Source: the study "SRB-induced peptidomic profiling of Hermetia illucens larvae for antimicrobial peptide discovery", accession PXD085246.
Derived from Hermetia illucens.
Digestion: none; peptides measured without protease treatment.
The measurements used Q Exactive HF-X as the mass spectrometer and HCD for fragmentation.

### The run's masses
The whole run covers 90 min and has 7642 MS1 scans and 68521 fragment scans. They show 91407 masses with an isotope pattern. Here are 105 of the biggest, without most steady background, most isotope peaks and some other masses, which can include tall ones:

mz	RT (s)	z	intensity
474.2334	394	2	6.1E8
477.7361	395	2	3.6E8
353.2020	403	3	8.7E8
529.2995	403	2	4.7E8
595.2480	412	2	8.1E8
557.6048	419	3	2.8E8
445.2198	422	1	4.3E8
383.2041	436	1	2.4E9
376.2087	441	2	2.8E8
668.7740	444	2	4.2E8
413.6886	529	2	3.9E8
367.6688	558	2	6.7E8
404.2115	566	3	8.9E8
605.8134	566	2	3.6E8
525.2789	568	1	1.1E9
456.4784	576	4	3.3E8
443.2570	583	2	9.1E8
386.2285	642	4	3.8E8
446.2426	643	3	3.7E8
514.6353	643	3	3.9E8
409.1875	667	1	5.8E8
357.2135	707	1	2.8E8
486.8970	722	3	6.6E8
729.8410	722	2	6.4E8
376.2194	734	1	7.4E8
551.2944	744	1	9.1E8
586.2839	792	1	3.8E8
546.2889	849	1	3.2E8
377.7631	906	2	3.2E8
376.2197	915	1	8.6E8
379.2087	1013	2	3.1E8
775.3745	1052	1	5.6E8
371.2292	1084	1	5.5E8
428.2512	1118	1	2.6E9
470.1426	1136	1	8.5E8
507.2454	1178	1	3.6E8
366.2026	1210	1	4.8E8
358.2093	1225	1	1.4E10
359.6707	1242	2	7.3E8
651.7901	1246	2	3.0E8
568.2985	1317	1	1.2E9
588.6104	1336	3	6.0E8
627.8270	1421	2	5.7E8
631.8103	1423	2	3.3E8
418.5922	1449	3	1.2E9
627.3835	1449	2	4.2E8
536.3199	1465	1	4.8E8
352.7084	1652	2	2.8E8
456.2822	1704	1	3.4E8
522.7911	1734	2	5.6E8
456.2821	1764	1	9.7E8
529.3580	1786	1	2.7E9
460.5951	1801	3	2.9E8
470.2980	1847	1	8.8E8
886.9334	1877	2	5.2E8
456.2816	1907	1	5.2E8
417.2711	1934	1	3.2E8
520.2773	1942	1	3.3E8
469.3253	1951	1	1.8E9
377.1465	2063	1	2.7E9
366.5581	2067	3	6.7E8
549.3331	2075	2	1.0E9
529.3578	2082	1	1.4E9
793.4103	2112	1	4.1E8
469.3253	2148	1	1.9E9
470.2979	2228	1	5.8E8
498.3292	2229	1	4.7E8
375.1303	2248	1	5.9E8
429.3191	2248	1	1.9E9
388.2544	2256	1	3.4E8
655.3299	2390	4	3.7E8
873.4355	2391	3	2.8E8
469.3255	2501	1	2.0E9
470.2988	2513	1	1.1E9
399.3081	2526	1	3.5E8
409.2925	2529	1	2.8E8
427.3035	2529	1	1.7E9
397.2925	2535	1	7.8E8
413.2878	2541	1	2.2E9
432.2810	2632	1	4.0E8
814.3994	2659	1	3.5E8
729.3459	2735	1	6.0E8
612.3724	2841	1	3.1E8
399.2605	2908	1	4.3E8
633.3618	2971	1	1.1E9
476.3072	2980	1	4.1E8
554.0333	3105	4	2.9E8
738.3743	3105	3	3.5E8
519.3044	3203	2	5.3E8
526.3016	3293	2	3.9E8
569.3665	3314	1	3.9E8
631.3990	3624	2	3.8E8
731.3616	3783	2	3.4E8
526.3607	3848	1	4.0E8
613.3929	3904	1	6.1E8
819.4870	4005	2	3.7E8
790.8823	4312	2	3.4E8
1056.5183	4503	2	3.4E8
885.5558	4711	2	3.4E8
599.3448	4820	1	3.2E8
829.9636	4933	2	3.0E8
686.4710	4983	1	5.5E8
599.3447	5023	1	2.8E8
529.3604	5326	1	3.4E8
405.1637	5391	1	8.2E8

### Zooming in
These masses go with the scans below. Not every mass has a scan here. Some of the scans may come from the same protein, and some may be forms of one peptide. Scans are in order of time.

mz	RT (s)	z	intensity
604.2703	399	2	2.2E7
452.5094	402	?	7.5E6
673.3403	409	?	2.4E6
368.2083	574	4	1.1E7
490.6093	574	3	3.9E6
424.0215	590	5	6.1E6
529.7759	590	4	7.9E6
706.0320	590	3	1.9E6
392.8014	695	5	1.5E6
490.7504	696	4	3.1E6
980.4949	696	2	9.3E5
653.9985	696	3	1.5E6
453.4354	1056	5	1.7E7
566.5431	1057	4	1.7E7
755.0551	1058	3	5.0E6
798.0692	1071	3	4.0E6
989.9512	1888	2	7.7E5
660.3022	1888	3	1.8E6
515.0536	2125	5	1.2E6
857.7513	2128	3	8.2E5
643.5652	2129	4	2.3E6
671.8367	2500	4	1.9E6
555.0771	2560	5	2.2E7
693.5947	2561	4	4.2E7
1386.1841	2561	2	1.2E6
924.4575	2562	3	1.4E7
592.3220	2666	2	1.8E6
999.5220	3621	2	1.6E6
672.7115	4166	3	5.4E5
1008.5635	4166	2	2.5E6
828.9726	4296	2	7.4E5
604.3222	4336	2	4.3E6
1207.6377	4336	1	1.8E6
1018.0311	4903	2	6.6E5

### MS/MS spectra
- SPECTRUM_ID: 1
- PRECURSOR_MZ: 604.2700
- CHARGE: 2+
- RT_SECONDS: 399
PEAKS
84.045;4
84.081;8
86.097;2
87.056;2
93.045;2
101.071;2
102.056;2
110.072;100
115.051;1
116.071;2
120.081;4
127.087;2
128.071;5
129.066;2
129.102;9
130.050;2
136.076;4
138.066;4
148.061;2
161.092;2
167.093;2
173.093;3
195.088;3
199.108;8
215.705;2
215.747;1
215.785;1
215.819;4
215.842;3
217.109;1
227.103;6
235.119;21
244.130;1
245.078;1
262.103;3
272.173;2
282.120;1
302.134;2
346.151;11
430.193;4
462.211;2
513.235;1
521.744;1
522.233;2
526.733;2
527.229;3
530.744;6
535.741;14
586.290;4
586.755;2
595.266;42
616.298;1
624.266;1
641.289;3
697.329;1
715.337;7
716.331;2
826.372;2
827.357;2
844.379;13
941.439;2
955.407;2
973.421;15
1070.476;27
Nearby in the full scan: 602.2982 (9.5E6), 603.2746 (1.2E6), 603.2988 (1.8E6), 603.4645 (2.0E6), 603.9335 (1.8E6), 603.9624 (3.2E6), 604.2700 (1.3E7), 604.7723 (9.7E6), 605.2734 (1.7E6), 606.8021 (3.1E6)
Best match: HPEEERPANE
Confidence in the match: near certain
Source protein: Uncharacterized protein (HERILL_LOCUS13176, A0A7R8YZ13)
Interpreted peaks: y1+ at 148.061 | y2+ at 262.103 | y4+ at 430.193 | y5+ at 586.290 | y6+ at 715.337 | y7+ at 844.379 | y8+ at 973.421 | y9+ at 1070.476 | y9++ at 535.741 | b2+ at 235.119 | b9++ at 530.744 | y1-H2O+ at 130.050 | y2-NH3+ at 245.078 | y6-H2O+ at 697.329 | y7-H2O+ at 826.372 | y7-NH3+ at 827.357 | y8-H2O+ at 955.407 | y9-H2O++ at 526.733 | y9-NH3++ at 527.229 | b2-H2O+ at 217.109 | b3-H2O+ at 346.151 | b9-H2O++ at 521.744 | b9-NH3++ at 522.233 | precursor-H2O++ at 595.266 | int(PE-CO) at 199.108 | int(PE) at 227.103 | int(PEEER) at 641.289 | imm E-H2O at 84.045 | imm N at 87.056 | imm E at 102.056 | imm H at 110.072

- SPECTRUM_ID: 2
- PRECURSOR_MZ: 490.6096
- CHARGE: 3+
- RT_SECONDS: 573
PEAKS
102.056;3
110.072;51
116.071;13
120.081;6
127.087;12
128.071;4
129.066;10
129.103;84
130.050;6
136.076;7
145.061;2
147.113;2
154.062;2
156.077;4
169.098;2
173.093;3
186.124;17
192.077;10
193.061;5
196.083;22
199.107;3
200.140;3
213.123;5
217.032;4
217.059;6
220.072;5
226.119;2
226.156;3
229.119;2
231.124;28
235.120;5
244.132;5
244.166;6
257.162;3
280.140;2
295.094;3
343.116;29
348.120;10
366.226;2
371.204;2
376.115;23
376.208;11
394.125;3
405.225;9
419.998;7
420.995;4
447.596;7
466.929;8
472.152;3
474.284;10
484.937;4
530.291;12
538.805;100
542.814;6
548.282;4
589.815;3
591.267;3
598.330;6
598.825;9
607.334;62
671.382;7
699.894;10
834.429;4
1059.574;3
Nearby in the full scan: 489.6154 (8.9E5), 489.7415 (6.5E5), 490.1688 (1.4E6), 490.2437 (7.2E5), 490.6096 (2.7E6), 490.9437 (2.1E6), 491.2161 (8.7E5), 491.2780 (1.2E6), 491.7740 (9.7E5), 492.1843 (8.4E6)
Best match: AGKHPKFRPRFE
Confidence in the match: near certain
Source protein: Uncharacterized protein (HERILL_LOCUS2912, A0A7R8YRP7)
Interpreted peaks: y3++ at 226.119 | y4+ at 548.282 | y8++ at 538.805 | y9++ at 607.334 | y9+++ at 405.225 | y10++ at 671.382 | y11++ at 699.894 | y11+++ at 466.929 | b2+ at 129.066 | b3+ at 257.162 | y1-H2O+ at 130.050 | y6-NH3+ at 834.429 | y8-NH3+ at 1059.574 | y8-NH3++ at 530.291 | y9-H2O++ at 598.330 | y9-NH3++ at 598.825 | b4-H2O+ at 376.208 | precursor-NH3+++ at 484.937 | int(GK) at 186.124 | int(PK) at 226.156 | int(HP) at 235.120 | imm E at 102.056 | imm H at 110.072 | imm F at 120.081

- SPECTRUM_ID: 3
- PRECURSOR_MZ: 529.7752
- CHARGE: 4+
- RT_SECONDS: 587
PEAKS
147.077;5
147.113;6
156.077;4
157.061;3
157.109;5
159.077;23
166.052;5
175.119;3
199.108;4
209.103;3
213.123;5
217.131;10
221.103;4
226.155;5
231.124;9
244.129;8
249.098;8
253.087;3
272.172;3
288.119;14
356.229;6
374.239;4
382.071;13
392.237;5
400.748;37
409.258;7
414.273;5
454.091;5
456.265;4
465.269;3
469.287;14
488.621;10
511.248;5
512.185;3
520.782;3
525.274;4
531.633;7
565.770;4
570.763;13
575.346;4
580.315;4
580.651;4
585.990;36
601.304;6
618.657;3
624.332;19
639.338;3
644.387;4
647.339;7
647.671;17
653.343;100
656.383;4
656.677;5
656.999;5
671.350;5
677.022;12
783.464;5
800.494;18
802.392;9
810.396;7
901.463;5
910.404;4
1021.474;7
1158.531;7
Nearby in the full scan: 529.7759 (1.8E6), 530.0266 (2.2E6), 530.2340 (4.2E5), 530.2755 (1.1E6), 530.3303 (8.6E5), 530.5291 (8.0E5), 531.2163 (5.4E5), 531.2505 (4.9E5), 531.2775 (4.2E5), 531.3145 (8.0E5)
Best match: SASDYENRAGKHPKFRPR
Confidence in the match: near certain
Source protein: Uncharacterized protein (HERILL_LOCUS2912, A0A7R8YRP7)
Interpreted peaks: y1+ at 175.119 | y2+ at 272.172 | y4+ at 575.346 | y6+ at 800.494 | y6++ at 400.748 | y12+++ at 488.621 | y13+++ at 531.633 | y14+++ at 585.990 | y15+++ at 624.332 | y16+++ at 653.343 | y17+++ at 677.022 | b2+ at 159.077 | y1-H2O+ at 157.109 | y6-NH3+ at 783.464 | y6-NH3++ at 392.237 | precursor-H2O++++ at 525.274 | int(PK) at 226.155

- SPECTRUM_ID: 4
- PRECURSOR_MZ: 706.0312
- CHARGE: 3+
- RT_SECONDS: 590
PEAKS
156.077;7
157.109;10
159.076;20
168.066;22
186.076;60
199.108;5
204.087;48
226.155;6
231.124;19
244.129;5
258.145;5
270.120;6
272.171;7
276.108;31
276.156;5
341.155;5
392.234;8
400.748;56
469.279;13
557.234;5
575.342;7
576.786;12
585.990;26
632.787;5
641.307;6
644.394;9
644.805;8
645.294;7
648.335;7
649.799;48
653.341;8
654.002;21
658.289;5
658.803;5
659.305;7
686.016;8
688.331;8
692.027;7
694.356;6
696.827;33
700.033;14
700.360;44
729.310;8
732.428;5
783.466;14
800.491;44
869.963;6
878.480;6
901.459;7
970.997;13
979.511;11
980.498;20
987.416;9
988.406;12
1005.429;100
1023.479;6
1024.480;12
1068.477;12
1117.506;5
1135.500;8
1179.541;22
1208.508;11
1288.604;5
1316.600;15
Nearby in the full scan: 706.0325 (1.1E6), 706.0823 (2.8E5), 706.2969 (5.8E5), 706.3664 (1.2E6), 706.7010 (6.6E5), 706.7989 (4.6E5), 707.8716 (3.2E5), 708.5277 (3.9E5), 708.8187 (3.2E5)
The same neutral mass as scan 3, in a different charge state and at about the same time. Recurring here: that scan's b2+, y2+, y4+, y6+, y6++ and y16+++.
Best match: SASDYENRAGKHPKFRPR
Confidence in the match: very likely
Source protein: Uncharacterized protein (HERILL_LOCUS2912, A0A7R8YRP7)
Interpreted peaks: y2+ at 272.171 | y4+ at 575.342 | y6+ at 800.491 | y6++ at 400.748 | y7++ at 469.279 | y12++ at 732.428 | y14++ at 878.480 | y16++ at 979.511 | y16+++ at 653.341 | b2+ at 159.076 | b11+ at 1179.541 | b12+ at 1316.600 | b12++ at 658.803 | y1-H2O+ at 157.109 | y6-NH3+ at 783.466 | y6-NH3++ at 392.234 | y14-NH3++ at 869.963 | y16-NH3++ at 970.997 | b12-H2O++ at 649.799 | a12+ at 1288.604 | precursor-H2O+++ at 700.033 | precursor-NH3+++ at 700.360 | b12++ isotope at 659.305

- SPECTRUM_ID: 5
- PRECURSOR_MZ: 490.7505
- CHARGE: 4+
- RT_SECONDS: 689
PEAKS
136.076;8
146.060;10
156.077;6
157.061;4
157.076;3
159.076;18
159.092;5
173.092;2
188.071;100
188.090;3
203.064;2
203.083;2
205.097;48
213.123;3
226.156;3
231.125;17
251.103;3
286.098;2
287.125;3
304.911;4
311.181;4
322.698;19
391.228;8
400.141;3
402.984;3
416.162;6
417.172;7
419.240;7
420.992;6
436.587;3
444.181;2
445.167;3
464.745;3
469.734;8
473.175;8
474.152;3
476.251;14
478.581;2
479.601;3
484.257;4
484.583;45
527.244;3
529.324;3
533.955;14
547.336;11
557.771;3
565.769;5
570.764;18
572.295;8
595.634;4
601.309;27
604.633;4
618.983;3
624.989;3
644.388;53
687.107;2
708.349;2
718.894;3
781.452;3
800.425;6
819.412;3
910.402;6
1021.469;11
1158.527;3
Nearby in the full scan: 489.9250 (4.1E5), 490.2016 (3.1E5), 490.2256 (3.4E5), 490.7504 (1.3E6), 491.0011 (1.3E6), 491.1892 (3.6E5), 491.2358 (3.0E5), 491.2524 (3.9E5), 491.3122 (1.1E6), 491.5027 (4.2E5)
Relative to scan 3, the neutral mass is about 156.10 Da lighter. Recurring here: scan 3's b2+. Shifted by that mass, divided by the ion's charge: that scan's y4+ to 419.240 (y3+ here), y6+ to 644.388 (y5+ here), y6++ to 322.698 (y5++ here), y12+++ to 436.587 (y11+++ here), y13+++ to 479.601 (y12+++ here).
Best match: SASDYENRAGKHPKFRP
Confidence in the match: near certain
Source protein: Uncharacterized protein (HERILL_LOCUS2912, A0A7R8YRP7)
Interpreted peaks: y3+ at 419.240 | y4+ at 547.336 | y5+ at 644.388 | y5++ at 322.698 | y6+ at 781.452 | y6++ at 391.228 | y11+++ at 436.587 | y12++ at 718.894 | y12+++ at 479.601 | y13++ at 800.425 | y13+++ at 533.955 | y14+++ at 572.295 | y15+++ at 601.309 | y16+++ at 624.989 | b2+ at 159.076 | y4-H2O+ at 529.324 | imm Y at 136.076

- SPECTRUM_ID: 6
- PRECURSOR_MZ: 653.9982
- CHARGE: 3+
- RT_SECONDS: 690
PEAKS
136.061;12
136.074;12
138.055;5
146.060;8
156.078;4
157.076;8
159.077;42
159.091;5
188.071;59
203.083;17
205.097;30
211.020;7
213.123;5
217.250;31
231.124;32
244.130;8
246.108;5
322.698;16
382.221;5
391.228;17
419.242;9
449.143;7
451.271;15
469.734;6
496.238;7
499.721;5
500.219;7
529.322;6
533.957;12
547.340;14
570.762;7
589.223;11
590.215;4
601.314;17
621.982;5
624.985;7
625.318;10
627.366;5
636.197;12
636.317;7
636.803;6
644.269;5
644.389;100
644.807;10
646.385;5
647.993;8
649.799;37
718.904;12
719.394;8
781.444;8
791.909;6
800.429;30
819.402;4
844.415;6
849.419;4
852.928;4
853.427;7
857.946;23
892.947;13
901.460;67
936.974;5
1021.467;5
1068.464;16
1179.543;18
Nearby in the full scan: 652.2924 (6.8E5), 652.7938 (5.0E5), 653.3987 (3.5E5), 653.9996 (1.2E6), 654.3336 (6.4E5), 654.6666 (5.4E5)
The same neutral mass as scan 5, at another charge and at about the same time. Shared peaks include scan 5's y5+, y5++, y6+, y6++, y12++, y13++, y15+++ and y16+++.
Best match: SASDYENRAGKHPKFRP
Confidence in the match: near certain
Source protein: Uncharacterized protein (HERILL_LOCUS2912, A0A7R8YRP7)
Interpreted peaks: y3+ at 419.242 | y4+ at 547.340 | y5+ at 644.389 | y5++ at 322.698 | y6+ at 781.444 | y6++ at 391.228 | y12++ at 718.904 | y13++ at 800.429 | y14++ at 857.946 | y15++ at 901.460 | y15+++ at 601.314 | y16++ at 936.974 | y16+++ at 624.985 | b2+ at 159.077 | b3+ at 246.108 | b11+ at 1179.543 | y4-H2O+ at 529.322 | y5-NH3+ at 627.366 | y13-NH3++ at 791.909 | y15-NH3++ at 892.947 | b12-H2O++ at 649.799 | precursor-H2O+++ at 647.993 | imm Y at 136.074 | y16+++ isotope at 625.318

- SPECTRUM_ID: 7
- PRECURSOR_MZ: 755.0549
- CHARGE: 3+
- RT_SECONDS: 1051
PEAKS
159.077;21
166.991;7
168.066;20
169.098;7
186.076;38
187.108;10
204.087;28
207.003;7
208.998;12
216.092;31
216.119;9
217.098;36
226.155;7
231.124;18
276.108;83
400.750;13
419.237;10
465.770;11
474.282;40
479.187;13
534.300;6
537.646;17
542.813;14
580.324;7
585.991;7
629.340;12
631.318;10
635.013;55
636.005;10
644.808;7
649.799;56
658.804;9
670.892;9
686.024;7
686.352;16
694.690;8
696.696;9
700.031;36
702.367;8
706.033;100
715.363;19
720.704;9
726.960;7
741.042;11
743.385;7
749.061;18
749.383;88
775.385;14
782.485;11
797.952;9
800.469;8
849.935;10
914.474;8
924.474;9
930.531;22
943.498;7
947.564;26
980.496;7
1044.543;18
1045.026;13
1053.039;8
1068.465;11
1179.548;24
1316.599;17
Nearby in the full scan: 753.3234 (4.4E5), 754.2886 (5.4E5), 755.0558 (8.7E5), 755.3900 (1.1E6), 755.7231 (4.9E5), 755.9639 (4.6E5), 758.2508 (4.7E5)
Compared with scan 4, the neutral mass is about 147.07 Da heavier. The peaks in common include scan 4's b2+, b11+, b12+ and b12++. Shifted by that mass, divided by the ion's charge: scan 4's y2+ to 419.237 (y3+ here), y6+ to 947.564 (y7+ here), y6++ to 474.282 (y7++ here), y7++ to 542.813 (y8++ here), y16++ to 1053.039 (y17++ here).
Best match: SASDYENRAGKHPKFRPRF
Confidence in the match: very likely
Source protein: Uncharacterized protein (HERILL_LOCUS2912, A0A7R8YRP7)
Interpreted peaks: y3+ at 419.237 | y7+ at 947.564 | y7++ at 474.282 | y8++ at 542.813 | y11++ at 670.892 | y17++ at 1053.039 | y17+++ at 702.367 | b2+ at 159.077 | b11+ at 1179.548 | b12+ at 1316.599 | b12++ at 658.804 | y7-NH3+ at 930.531 | y7-NH3++ at 465.770 | y8-NH3++ at 534.300 | y15-NH3++ at 943.498 | y17-NH3++ at 1044.543 | b12-H2O++ at 649.799 | precursor-H2O+++ at 749.061 | precursor-NH3+++ at 749.383 | int(PKFRPR) at 782.485

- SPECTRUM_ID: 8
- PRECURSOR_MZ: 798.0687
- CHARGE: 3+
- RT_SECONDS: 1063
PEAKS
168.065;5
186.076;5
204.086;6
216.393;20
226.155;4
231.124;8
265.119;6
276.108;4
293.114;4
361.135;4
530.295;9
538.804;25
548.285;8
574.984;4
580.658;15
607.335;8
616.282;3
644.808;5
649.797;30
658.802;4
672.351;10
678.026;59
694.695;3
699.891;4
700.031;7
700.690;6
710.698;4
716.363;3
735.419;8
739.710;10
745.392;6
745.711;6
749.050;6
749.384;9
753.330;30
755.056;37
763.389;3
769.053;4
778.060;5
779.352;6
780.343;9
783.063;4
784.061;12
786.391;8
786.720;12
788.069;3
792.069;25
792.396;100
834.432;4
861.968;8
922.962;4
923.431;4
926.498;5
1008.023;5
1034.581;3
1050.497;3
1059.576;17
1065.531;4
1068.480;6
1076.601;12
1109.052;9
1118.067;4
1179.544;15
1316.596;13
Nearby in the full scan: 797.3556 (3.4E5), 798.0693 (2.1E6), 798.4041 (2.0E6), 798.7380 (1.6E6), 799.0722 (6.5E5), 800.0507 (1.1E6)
Relative to scan 7, the neutral mass is about 129.04 Da heavier. Shared peaks include that scan's b11+, b12+ and b12++. Moved by the same mass, divided by the ion's charge: scan 7's y3+ to 548.285 (y4+ here), y7+ to 1076.601 (y8+ here), y7++ to 538.804 (y8++ here), y8++ to 607.335 (y9++ here), y11++ to 735.419 (y12++ here).
Best match: SASDYENRAGKHPKFRPRFE
Confidence in the match: very likely
Source protein: Uncharacterized protein (HERILL_LOCUS2912, A0A7R8YRP7)
Interpreted peaks: y4+ at 548.285 | y8+ at 1076.601 | y8++ at 538.804 | y9++ at 607.335 | y11++ at 699.891 | y12++ at 735.419 | y19+++ at 769.053 | b4+ at 361.135 | b11+ at 1179.544 | b12+ at 1316.596 | b12++ at 658.802 | b16++ at 922.962 | y6-NH3+ at 834.432 | y8-NH3+ at 1059.576 | y8-NH3++ at 530.295 | y14-NH3++ at 861.968 | y15-NH3++ at 926.498 | y16-NH3++ at 1008.023 | y17-NH3++ at 1065.531 | y18-NH3++ at 1109.052 | b12-H2O++ at 649.797 | precursor-H2O+++ at 792.069 | precursor-NH3+++ at 792.396 | int(PK) at 226.155 | int(YE-CO) at 265.119 | int(YE) at 293.114

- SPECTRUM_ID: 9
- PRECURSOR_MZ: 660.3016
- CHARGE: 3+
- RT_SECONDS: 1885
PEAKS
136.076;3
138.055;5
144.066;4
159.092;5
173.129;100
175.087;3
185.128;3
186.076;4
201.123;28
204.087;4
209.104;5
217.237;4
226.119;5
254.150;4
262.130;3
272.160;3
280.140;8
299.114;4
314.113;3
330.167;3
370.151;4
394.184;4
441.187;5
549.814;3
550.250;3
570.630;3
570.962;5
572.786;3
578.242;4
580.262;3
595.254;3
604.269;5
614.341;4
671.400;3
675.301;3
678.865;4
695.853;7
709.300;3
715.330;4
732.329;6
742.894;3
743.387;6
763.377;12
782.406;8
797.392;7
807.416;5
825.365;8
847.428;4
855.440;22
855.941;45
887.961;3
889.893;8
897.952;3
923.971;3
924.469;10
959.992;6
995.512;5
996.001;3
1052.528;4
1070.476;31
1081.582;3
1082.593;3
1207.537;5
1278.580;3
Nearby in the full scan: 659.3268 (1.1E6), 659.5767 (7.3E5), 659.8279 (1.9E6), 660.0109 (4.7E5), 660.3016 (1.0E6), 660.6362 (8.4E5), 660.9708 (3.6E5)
Best match: SLEWNAAHPEEERPANE
Confidence in the match: near certain
Source protein: Uncharacterized protein (HERILL_LOCUS13176, A0A7R8YZ13)
Interpreted peaks: y6+ at 715.330 | y9+ at 1070.476 | y10+ at 1207.537 | y10++ at 604.269 | y11+ at 1278.580 | y12++ at 675.301 | y13++ at 732.329 | y14++ at 825.365 | y15++ at 889.893 | b2+ at 201.123 | b3+ at 330.167 | y10-H2O++ at 595.254 | a2+ at 173.129 | int(AH) at 209.104 | int(AAH) at 280.140 | int(NAAH) at 394.184 | imm W at 159.092

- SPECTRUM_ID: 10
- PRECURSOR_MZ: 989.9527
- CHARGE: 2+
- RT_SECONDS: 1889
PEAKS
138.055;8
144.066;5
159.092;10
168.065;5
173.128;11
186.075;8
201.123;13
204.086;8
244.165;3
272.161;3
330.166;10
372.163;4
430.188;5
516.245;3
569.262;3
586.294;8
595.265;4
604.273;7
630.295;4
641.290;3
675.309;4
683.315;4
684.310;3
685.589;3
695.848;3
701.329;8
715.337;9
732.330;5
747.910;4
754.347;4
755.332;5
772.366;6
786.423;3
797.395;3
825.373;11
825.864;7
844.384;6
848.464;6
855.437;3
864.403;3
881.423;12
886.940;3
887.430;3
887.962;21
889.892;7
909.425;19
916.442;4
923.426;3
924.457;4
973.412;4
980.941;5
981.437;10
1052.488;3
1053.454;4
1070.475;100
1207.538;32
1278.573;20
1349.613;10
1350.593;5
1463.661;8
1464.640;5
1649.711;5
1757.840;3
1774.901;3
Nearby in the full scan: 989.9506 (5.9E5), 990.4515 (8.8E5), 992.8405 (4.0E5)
Same neutral mass as scan 9, in a different charge state and at about the same time. The peaks in common include that scan's y9+, y10+, y10++, y11+, y12++, y13++, y14++ and y15++.
Best match: SLEWNAAHPEEERPANE
Confidence in the match: near certain
Source protein: Uncharacterized protein (HERILL_LOCUS13176, A0A7R8YZ13)
Interpreted peaks: y4+ at 430.188 | y5+ at 586.294 | y6+ at 715.337 | y7+ at 844.384 | y8+ at 973.412 | y9+ at 1070.475 | y10+ at 1207.538 | y10++ at 604.273 | y11+ at 1278.573 | y12+ at 1349.613 | y12++ at 675.309 | y13+ at 1463.661 | y13++ at 732.330 | y14+ at 1649.711 | y14++ at 825.373 | y15++ at 889.892 | b2+ at 201.123 | b3+ at 330.166 | b4+ at 516.245 | b5+ at 630.295 | b6+ at 701.329 | b7+ at 772.366 | b8+ at 909.425 | y5-NH3+ at 569.262 | y9-NH3+ at 1053.454 | y10-H2O++ at 595.265 | b6-H2O+ at 683.315 | b6-NH3+ at 684.310 | b7-H2O+ at 754.347 | b7-NH3+ at 755.332 | a2+ at 173.128 | a8+ at 881.423 | precursor-H2O++ at 980.941 | precursor-NH3++ at 981.437 | int(PEEER) at 641.290 | imm W at 159.092

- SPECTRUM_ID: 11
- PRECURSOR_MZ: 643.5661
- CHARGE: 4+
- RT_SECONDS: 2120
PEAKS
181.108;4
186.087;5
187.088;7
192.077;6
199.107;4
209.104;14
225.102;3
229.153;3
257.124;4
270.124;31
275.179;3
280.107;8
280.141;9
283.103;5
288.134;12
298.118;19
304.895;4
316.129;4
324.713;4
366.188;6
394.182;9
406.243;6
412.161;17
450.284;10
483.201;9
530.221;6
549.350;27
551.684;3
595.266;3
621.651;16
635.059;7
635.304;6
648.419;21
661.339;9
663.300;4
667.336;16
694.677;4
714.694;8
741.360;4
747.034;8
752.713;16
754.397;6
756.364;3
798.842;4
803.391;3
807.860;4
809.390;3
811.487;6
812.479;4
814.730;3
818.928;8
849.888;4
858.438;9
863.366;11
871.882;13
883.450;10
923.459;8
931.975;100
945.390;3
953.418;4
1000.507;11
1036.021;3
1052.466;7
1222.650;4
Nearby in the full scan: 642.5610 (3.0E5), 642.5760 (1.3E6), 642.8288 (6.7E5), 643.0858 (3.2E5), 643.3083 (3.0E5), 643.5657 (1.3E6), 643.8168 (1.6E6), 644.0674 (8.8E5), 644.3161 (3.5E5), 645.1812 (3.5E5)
Best match: EWNAAHPEEERPANEYVVKRF
Confidence in the match: near certain
Source protein: Uncharacterized protein (HERILL_LOCUS13176, A0A7R8YZ13)
Interpreted peaks: y3+ at 450.284 | y4+ at 549.350 | y4++ at 275.179 | y5+ at 648.419 | y5++ at 324.713 | y6+ at 811.487 | y6++ at 406.243 | y10+ at 1222.650 | y12++ at 754.397 | y13++ at 818.928 | y14++ at 883.450 | y15++ at 931.975 | y15+++ at 621.651 | y16++ at 1000.507 | y16+++ at 667.336 | y17++ at 1036.021 | y18+++ at 714.694 | y19+++ at 752.713 | y20+++ at 814.730 | b2+ at 316.129 | y15-NH3++ at 923.459 | b2-H2O+ at 298.118 | b3-H2O+ at 412.161 | b4-H2O+ at 483.201 | b14-NH3++ at 807.860 | b15-H2O++ at 871.882 | b16-H2O++ at 953.418 | b18-H2O++ at 1052.466 | a2+ at 288.134 | int(AH-CO) at 181.108 | int(NA) at 186.087 | int(AH) at 209.104 | int(NAA) at 257.124 | int(AAH) at 280.141 | int(NAAH) at 394.182

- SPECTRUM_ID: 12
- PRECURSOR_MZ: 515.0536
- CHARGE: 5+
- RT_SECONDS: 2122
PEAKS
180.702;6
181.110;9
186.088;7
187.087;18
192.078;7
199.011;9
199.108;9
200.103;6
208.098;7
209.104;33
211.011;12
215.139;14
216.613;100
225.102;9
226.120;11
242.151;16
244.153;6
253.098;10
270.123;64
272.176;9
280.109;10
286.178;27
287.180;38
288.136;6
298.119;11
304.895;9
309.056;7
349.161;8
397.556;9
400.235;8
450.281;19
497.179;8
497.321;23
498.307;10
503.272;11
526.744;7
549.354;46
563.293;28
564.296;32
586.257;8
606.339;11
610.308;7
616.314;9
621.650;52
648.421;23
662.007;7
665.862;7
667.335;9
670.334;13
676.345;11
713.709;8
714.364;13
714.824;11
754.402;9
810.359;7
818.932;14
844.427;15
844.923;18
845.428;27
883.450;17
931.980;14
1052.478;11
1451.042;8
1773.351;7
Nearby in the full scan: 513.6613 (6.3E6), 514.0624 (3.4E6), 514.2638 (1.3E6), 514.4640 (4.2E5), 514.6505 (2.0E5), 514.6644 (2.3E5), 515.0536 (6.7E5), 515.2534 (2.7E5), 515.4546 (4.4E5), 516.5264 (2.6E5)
The same neutral mass as scan 11, at another charge and at about the same time. The peaks in common include scan 11's y4+, y5+, y12++, y13++, y14++, y15++, y15+++ and y16+++.
Best match: EWNAAHPEEERPANEYVVKRF
Confidence in the match: very likely
Source protein: Uncharacterized protein (HERILL_LOCUS13176, A0A7R8YZ13)
Interpreted peaks: y3+ at 450.281 | y4+ at 549.354 | y5+ at 648.421 | y12++ at 754.402 | y12+++ at 503.272 | y13++ at 818.932 | y14++ at 883.450 | y15++ at 931.980 | y15+++ at 621.650 | y16+++ at 667.335 | b2-H2O+ at 298.119 | b12-H2O++ at 714.824 | b18-H2O++ at 1052.478 | a2+ at 288.136

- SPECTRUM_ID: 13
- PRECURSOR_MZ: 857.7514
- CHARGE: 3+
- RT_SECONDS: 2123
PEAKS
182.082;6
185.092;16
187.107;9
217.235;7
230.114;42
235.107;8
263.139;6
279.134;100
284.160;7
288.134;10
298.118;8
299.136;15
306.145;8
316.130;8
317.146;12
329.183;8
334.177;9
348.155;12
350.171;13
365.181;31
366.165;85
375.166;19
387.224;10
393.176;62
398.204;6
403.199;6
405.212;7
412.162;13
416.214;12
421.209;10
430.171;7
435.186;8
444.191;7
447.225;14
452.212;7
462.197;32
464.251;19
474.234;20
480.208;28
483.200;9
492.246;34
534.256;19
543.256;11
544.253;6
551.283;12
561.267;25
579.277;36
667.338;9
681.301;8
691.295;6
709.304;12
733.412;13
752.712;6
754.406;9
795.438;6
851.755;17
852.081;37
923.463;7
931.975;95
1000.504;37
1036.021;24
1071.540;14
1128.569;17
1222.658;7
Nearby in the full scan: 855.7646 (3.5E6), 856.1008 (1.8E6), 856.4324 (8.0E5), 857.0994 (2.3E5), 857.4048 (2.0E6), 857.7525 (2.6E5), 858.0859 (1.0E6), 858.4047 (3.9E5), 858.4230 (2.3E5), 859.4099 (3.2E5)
Same neutral mass as scan 11, in a different charge state and at about the same time. Recurring here: scan 11's b2+, y10+, y12++, y15++, y16++, y17++ and y19+++.
Best match: EWNAAHPEEERPANEYVVKRF
Confidence in the match: very likely
Source protein: Uncharacterized protein (HERILL_LOCUS13176, A0A7R8YZ13)
Interpreted peaks: y10+ at 1222.658 | y12++ at 754.406 | y15++ at 931.975 | y16++ at 1000.504 | y17++ at 1036.021 | y18++ at 1071.540 | y19++ at 1128.569 | y19+++ at 752.712 | b2+ at 316.130 | b3+ at 430.171 | b6+ at 709.304 | y15-NH3++ at 923.463 | b2-H2O+ at 298.118 | b3-H2O+ at 412.162 | b4-H2O+ at 483.200 | b6-H2O+ at 691.295 | a2+ at 288.134 | precursor-H2O+++ at 851.755 | precursor-NH3+++ at 852.081

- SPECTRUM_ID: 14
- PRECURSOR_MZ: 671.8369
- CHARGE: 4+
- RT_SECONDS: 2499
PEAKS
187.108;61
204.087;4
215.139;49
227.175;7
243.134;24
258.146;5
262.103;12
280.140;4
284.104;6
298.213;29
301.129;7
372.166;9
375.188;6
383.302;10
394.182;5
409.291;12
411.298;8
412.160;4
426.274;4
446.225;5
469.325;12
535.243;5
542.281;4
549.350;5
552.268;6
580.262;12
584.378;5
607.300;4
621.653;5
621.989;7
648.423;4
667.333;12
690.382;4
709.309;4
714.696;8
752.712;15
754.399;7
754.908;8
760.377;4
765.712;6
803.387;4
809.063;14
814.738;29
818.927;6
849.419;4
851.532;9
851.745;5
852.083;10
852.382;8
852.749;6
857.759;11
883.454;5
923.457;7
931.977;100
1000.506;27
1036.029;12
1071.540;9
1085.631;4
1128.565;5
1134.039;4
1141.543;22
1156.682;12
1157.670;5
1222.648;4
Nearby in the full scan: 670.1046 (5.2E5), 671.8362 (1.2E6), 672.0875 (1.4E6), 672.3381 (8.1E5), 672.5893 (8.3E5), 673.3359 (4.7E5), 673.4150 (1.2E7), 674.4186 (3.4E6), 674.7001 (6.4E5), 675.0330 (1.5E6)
Compared with scan 11, this peptide measures about 113.08 Da heavier. Recurring here: that scan's y15++, y15+++, y16++, y16+++, y17++, y18+++, y19+++ and y20+++.
Best match: LEWNAAHPEEERPANEYVVKRF
Confidence in the match: near certain
Source protein: Uncharacterized protein (HERILL_LOCUS13176, A0A7R8YZ13)
Interpreted peaks: y4+ at 549.350 | y5+ at 648.423 | y10+ at 1222.648 | y12++ at 754.399 | y13++ at 818.927 | y14++ at 883.454 | y15++ at 931.977 | y15+++ at 621.653 | y16++ at 1000.506 | y16+++ at 667.333 | y17++ at 1036.029 | y18++ at 1071.540 | y18+++ at 714.696 | y19++ at 1128.565 | y19+++ at 752.712 | y20+++ at 814.738 | y21+++ at 857.759 | b2+ at 243.134 | y15-NH3++ at 923.457 | b10-H2O++ at 580.262 | a2+ at 215.139 | int(AAH) at 280.140 | int(WN) at 301.129 | int(WNA) at 372.166 | int(NAAH) at 394.182 | y15+++ isotope at 621.989

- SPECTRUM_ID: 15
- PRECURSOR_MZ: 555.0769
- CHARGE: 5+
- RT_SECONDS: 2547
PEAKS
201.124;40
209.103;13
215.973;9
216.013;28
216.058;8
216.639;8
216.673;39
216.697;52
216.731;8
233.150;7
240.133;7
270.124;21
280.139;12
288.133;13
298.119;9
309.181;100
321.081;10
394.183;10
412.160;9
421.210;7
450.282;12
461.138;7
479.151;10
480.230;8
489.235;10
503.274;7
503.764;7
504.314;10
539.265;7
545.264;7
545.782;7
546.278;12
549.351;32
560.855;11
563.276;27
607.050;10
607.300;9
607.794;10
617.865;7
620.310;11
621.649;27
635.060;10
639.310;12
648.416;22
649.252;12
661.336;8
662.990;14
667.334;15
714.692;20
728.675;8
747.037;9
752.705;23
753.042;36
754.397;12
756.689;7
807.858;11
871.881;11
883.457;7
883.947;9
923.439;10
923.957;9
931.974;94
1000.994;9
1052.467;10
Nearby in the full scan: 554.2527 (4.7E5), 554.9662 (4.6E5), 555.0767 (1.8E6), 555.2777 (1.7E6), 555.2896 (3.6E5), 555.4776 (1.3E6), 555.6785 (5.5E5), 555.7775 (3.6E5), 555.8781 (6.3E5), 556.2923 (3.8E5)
Compared with scan 14, this peptide measures about 87.03 Da heavier. Shared peaks include scan 14's y5+, y12++, y14++, y15++, y15+++, y16+++, y18+++ and y19+++.
Best match: SLEWNAAHPEEERPANEYVVKRF
Confidence in the match: near certain
Source protein: Uncharacterized protein (HERILL_LOCUS13176, A0A7R8YZ13)
Interpreted peaks: y3+ at 450.282 | y4+ at 549.351 | y5+ at 648.416 | y12++ at 754.397 | y12+++ at 503.274 | y13+++ at 546.278 | y14++ at 883.457 | y15++ at 931.974 | y15+++ at 621.649 | y16+++ at 667.334 | y18+++ at 714.692 | y19+++ at 752.705 | b2+ at 201.124 | int(AAH) at 280.139 | int(NAAH) at 394.183 | y19+++ isotope at 753.042

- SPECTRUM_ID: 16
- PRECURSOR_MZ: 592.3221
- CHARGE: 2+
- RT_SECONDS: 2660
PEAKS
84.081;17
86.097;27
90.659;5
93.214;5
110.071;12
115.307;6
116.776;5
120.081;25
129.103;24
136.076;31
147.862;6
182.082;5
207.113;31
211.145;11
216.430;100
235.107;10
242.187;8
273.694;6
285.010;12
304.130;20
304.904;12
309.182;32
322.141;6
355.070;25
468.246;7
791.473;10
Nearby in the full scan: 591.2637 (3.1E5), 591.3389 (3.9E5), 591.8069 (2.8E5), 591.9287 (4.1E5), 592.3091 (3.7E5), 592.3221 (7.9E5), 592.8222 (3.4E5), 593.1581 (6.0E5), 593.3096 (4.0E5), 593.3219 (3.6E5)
Best match: AYSAPLIKSAY
Confidence in the match: very likely
Source protein: Uncharacterized protein (HERILL_LOCUS4712, A0A7R8YTF0)
Interpreted peaks: y1+ at 182.082 | y4+ at 468.246 | y7+ at 791.473 | b2+ at 235.107 | b3+ at 322.141 | b3-H2O+ at 304.130 | a2+ at 207.113 | imm K-NH3 at 84.081 | imm L/I at 86.097 | imm Y at 136.076

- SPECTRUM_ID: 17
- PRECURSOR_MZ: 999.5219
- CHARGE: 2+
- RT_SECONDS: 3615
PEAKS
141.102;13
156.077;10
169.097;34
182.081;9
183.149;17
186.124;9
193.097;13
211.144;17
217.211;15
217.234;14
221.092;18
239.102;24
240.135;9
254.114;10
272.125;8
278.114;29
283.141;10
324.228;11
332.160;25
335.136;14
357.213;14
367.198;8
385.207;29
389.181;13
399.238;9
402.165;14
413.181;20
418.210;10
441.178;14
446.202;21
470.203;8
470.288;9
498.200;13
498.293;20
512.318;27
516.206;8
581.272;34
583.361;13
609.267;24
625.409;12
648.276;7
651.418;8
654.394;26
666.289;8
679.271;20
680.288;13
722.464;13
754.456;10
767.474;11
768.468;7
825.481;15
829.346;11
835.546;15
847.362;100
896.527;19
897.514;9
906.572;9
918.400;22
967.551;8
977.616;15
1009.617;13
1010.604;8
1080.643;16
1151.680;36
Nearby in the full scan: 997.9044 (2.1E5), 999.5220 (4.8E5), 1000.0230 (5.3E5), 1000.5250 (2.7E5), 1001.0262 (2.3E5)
Best match: SSPIIKQAAIAAPAYGGYGY
Confidence in the match: near certain
Source protein: Uncharacterized protein (HERILL_LOCUS4712, A0A7R8YTF0)
Interpreted peaks: y1+ at 182.081 | y2+ at 239.102 | y3+ at 402.165 | y5+ at 516.206 | y6+ at 679.271 | y8+ at 847.362 | y9+ at 918.400 | b3+ at 272.125 | b4+ at 385.207 | b5+ at 498.293 | b7+ at 754.456 | b8+ at 825.481 | b9+ at 896.527 | b10+ at 1009.617 | b11+ at 1080.643 | b12+ at 1151.680 | y2-H2O+ at 221.092 | y4-H2O+ at 441.178 | b3-H2O+ at 254.114 | b4-H2O+ at 367.198 | a4+ at 357.213 | int(AAP) at 240.135 | int(YGG) at 278.114 | int(PII) at 324.228 | int(PAY) at 332.160 | int(GGYG) at 335.136 | int(PAYG) at 389.181 | int(KQAA) at 399.238 | int(PAYGG) at 446.202 | int(PAYGGY) at 609.267 | int(PIIKQA) at 651.418

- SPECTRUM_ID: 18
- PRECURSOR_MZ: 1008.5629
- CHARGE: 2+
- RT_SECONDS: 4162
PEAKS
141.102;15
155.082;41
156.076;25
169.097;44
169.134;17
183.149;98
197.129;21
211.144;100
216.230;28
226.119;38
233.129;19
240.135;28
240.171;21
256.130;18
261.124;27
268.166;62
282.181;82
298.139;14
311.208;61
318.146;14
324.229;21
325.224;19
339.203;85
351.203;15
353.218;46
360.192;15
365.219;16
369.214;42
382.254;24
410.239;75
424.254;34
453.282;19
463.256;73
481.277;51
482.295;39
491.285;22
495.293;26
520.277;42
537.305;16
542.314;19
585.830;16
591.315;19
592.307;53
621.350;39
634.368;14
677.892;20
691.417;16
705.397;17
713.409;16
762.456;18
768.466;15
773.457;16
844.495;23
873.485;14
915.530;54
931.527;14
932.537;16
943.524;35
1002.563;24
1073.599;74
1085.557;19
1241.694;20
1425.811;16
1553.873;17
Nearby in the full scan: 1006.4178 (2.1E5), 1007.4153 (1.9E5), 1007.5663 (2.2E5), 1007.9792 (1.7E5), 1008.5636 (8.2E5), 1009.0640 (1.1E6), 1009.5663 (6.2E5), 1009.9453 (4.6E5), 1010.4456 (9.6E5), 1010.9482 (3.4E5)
Best match: SAPLIKSAYAAPALAAGPLAY
Confidence in the match: near certain
Source protein: Uncharacterized protein (HERILL_LOCUS4712, A0A7R8YTF0)
Interpreted peaks: y4+ at 463.256 | y5+ at 520.277 | y6+ at 591.315 | y10+ at 943.524 | b3+ at 256.130 | b4+ at 369.214 | b5+ at 482.295 | b8+ at 768.466 | b9+ at 931.527 | b10+ at 1002.563 | b11+ at 1073.599 | b11++ at 537.305 | b12++ at 585.830 | b13+ at 1241.694 | b13++ at 621.350 | b14++ at 677.892 | b15+ at 1425.811 | b15++ at 713.409 | b17+ at 1553.873 | b4-H2O+ at 351.203 | int(AGP) at 226.119 | int(AAP) at 240.135 | int(GPL) at 268.166 | int(APL) at 282.181 | int(PLI) at 324.229 | int(AGPL) at 339.203 | int(APAL) at 353.218 | int(PALAA) at 424.254 | int(PALAAG) at 481.277 | b9+ isotope at 932.537

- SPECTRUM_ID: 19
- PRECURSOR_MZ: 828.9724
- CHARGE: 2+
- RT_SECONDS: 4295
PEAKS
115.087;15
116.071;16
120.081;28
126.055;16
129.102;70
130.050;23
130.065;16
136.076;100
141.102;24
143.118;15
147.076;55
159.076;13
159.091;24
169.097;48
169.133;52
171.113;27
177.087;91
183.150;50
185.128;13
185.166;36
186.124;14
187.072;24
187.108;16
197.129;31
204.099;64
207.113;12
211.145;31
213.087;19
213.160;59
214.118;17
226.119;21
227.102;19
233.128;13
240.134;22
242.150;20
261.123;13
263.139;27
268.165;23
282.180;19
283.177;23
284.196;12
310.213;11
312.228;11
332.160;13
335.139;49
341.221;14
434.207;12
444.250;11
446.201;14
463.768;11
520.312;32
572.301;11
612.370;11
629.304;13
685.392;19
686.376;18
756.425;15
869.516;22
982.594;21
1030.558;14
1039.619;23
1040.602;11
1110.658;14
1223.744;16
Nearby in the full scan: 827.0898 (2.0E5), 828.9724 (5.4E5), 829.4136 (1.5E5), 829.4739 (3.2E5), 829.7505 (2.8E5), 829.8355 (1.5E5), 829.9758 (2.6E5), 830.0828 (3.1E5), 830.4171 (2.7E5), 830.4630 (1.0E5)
Best match: (ac)-SKKADIALIGLAVMGQ
Confidence in the match: near certain
Source protein: 6-phosphogluconate dehydrogenase, decarboxylating (HERILL_LOCUS900, A0A7R8YLW2)
Interpreted peaks: y1+ at 147.076 | y2+ at 204.099 | y3+ at 335.139 | y4+ at 434.207 | b1+ at 130.050 | b5+ at 572.301 | b6+ at 685.392 | b7+ at 756.425 | b8+ at 869.516 | b9+ at 982.594 | b10+ at 1039.619 | b10++ at 520.312 | b12+ at 1223.744 | b12++ at 612.370 | y2-NH3+ at 187.072 | b2-H2O+ at 240.134 | int(GLA) at 242.150 | int(LIG) at 284.196 | int(GLAV) at 341.221

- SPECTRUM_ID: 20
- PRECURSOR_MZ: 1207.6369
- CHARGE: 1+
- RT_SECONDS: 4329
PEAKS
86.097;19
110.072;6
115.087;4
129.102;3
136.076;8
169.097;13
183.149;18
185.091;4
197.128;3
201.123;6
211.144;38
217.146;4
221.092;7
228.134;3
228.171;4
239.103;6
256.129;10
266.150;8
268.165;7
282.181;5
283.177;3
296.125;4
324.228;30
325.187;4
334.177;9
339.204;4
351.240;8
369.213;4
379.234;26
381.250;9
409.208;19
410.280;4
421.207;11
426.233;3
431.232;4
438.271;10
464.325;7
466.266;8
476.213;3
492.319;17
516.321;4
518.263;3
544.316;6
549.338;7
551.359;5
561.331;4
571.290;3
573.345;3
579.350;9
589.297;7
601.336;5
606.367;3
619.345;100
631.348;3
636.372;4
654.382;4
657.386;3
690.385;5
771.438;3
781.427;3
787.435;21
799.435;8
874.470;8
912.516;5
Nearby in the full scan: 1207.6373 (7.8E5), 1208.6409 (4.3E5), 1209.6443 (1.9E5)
Best match: GYISPAPLLGGY
Confidence in the match: near certain
Source protein: Uncharacterized protein (HERILL_LOCUS4712, A0A7R8YTF0)
Interpreted peaks: y2+ at 239.103 | y3+ at 296.125 | y4+ at 409.208 | y6+ at 619.345 | y7+ at 690.385 | y8+ at 787.435 | y9+ at 874.470 | b2+ at 221.092 | b3+ at 334.177 | b4+ at 421.207 | b5+ at 518.263 | b6+ at 589.297 | b8+ at 799.435 | b9+ at 912.516 | b6-H2O+ at 571.290 | b8-H2O+ at 781.427 | a8+ at 771.438 | int(PA) at 169.097 | int(PL-CO) at 183.149 | int(SP) at 185.091 | int(IS) at 201.123 | int(PL) at 211.144 | int(LGG) at 228.134 | int(SPA) at 256.129 | int(PAP) at 266.150 | int(APL) at 282.181 | int(PLL) at 324.228 | int(ISPA) at 369.213 | int(PAPL) at 379.234 | int(PLLG) at 381.250 | int(PLLGG) at 438.271 | int(PAPLL) at 492.319 | int(PAPLLG) at 549.338 | imm L/I at 86.097 | imm Y at 136.076

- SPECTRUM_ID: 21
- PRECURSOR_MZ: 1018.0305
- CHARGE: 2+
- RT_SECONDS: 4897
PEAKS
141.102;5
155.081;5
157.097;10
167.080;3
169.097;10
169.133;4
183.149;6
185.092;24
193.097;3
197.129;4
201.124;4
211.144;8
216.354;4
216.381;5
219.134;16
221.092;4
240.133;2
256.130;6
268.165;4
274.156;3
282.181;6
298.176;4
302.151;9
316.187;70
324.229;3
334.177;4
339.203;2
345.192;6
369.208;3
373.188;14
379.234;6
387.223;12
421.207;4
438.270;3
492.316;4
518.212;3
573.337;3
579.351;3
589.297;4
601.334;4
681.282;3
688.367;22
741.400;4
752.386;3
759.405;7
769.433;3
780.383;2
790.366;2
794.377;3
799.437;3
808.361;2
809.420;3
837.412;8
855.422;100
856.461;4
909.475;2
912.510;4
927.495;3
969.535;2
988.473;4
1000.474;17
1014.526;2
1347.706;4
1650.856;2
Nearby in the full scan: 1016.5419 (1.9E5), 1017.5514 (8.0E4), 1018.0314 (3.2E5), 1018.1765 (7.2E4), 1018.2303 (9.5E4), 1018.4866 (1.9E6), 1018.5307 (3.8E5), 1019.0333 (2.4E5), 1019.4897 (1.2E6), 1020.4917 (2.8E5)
Compared with scan 20, the neutral mass is about 827.42 Da heavier. The peaks in common include that scan's b2+, b3+, b4+, b6+, b8+ and b9+.
Best match: GYISPAPLLGGYSAPGFAPSL
Confidence in the match: near certain
Source protein: Uncharacterized protein (HERILL_LOCUS4712, A0A7R8YTF0)
Interpreted peaks: y2+ at 219.134 | y3+ at 316.187 | y4+ at 387.223 | y7+ at 688.367 | y8+ at 759.405 | b2+ at 221.092 | b3+ at 334.177 | b4+ at 421.207 | b6+ at 589.297 | b8+ at 799.437 | b9+ at 912.510 | b10+ at 969.535 | b14+ at 1347.706 | y2-H2O+ at 201.124 | y3-H2O+ at 298.176 | y4-H2O+ at 369.208 | y8-H2O+ at 741.400 | a2+ at 193.097 | int(SPA) at 256.130 | int(APL) at 282.181 | int(PGF) at 302.151 | int(PLL) at 324.229 | int(APGF) at 373.188 | int(PAPL) at 379.234 | int(PLLGG) at 438.270 | int(PAPLL) at 492.316 | int(PLLGGY) at 601.334

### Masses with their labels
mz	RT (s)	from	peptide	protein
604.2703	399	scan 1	HPEEERPANE	Uncharacterized protein (A0A7R8YZ13)
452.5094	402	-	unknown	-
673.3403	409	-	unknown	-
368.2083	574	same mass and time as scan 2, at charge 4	AGKHPKFRPRFE	Uncharacterized protein (A0A7R8YRP7)
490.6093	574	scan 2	AGKHPKFRPRFE	Uncharacterized protein (A0A7R8YRP7)
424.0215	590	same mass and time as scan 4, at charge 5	SASDYENRAGKHPKFRPR	Uncharacterized protein (A0A7R8YRP7)
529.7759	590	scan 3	SASDYENRAGKHPKFRPR	Uncharacterized protein (A0A7R8YRP7)
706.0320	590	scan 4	SASDYENRAGKHPKFRPR	Uncharacterized protein (A0A7R8YRP7)
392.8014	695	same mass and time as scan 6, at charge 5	SASDYENRAGKHPKFRP	Uncharacterized protein (A0A7R8YRP7)
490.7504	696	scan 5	SASDYENRAGKHPKFRP	Uncharacterized protein (A0A7R8YRP7)
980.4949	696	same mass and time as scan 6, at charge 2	SASDYENRAGKHPKFRP	Uncharacterized protein (A0A7R8YRP7)
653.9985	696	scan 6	SASDYENRAGKHPKFRP	Uncharacterized protein (A0A7R8YRP7)
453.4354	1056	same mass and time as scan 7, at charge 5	SASDYENRAGKHPKFRPRF	Uncharacterized protein (A0A7R8YRP7)
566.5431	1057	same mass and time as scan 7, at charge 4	SASDYENRAGKHPKFRPRF	Uncharacterized protein (A0A7R8YRP7)
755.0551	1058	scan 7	SASDYENRAGKHPKFRPRF	Uncharacterized protein (A0A7R8YRP7)
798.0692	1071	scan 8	SASDYENRAGKHPKFRPRFE	Uncharacterized protein (A0A7R8YRP7)
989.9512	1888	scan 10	SLEWNAAHPEEERPANE	Uncharacterized protein (A0A7R8YZ13)
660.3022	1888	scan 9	SLEWNAAHPEEERPANE	Uncharacterized protein (A0A7R8YZ13)
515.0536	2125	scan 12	EWNAAHPEEERPANEYVVKRF	Uncharacterized protein (A0A7R8YZ13)
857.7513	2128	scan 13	EWNAAHPEEERPANEYVVKRF	Uncharacterized protein (A0A7R8YZ13)
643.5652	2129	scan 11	EWNAAHPEEERPANEYVVKRF	Uncharacterized protein (A0A7R8YZ13)
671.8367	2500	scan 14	LEWNAAHPEEERPANEYVVKRF	Uncharacterized protein (A0A7R8YZ13)
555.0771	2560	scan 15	SLEWNAAHPEEERPANEYVVKRF	Uncharacterized protein (A0A7R8YZ13)
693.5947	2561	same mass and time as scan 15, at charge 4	SLEWNAAHPEEERPANEYVVKRF	Uncharacterized protein (A0A7R8YZ13)
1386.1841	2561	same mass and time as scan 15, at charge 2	SLEWNAAHPEEERPANEYVVKRF	Uncharacterized protein (A0A7R8YZ13)
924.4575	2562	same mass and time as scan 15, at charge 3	SLEWNAAHPEEERPANEYVVKRF	Uncharacterized protein (A0A7R8YZ13)
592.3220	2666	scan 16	AYSAPLIKSAY	Uncharacterized protein (A0A7R8YTF0)
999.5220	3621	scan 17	SSPIIKQAAIAAPAYGGYGY	Uncharacterized protein (A0A7R8YTF0)
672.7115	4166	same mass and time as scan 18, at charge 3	SAPLIKSAYAAPALAAGPLAY	Uncharacterized protein (A0A7R8YTF0)
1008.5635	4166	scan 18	SAPLIKSAYAAPALAAGPLAY	Uncharacterized protein (A0A7R8YTF0)
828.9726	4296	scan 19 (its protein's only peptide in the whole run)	(ac)-SKKADIALIGLAVMGQ	6-phosphogluconate dehydrogenase, decarboxylating (A0A7R8YLW2) (rests on one peptide)
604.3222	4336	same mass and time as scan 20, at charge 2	GYISPAPLLGGY	Uncharacterized protein (A0A7R8YTF0)
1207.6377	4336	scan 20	GYISPAPLLGGY	Uncharacterized protein (A0A7R8YTF0)
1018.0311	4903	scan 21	GYISPAPLLGGYSAPGFAPSL	Uncharacterized protein (A0A7R8YTF0)

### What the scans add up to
- Scans 1, 9, 10, 11, 12, 13, 14 and 15: 5 peptides of Uncharacterized protein (HERILL_LOCUS13176, A0A7R8YZ13). These scans cover residues 110-132 of its 132 residues.
- Scans 2, 3, 4, 5, 6, 7 and 8: 5 peptides of Uncharacterized protein (HERILL_LOCUS2912, A0A7R8YRP7). These scans cover residues 62-81 of its 113 residues.
- Scans 16, 17, 18, 20 and 21: 5 peptides of Uncharacterized protein (HERILL_LOCUS4712, A0A7R8YTF0). These scans cover residues 17-37 and 49-91 of its 111 residues.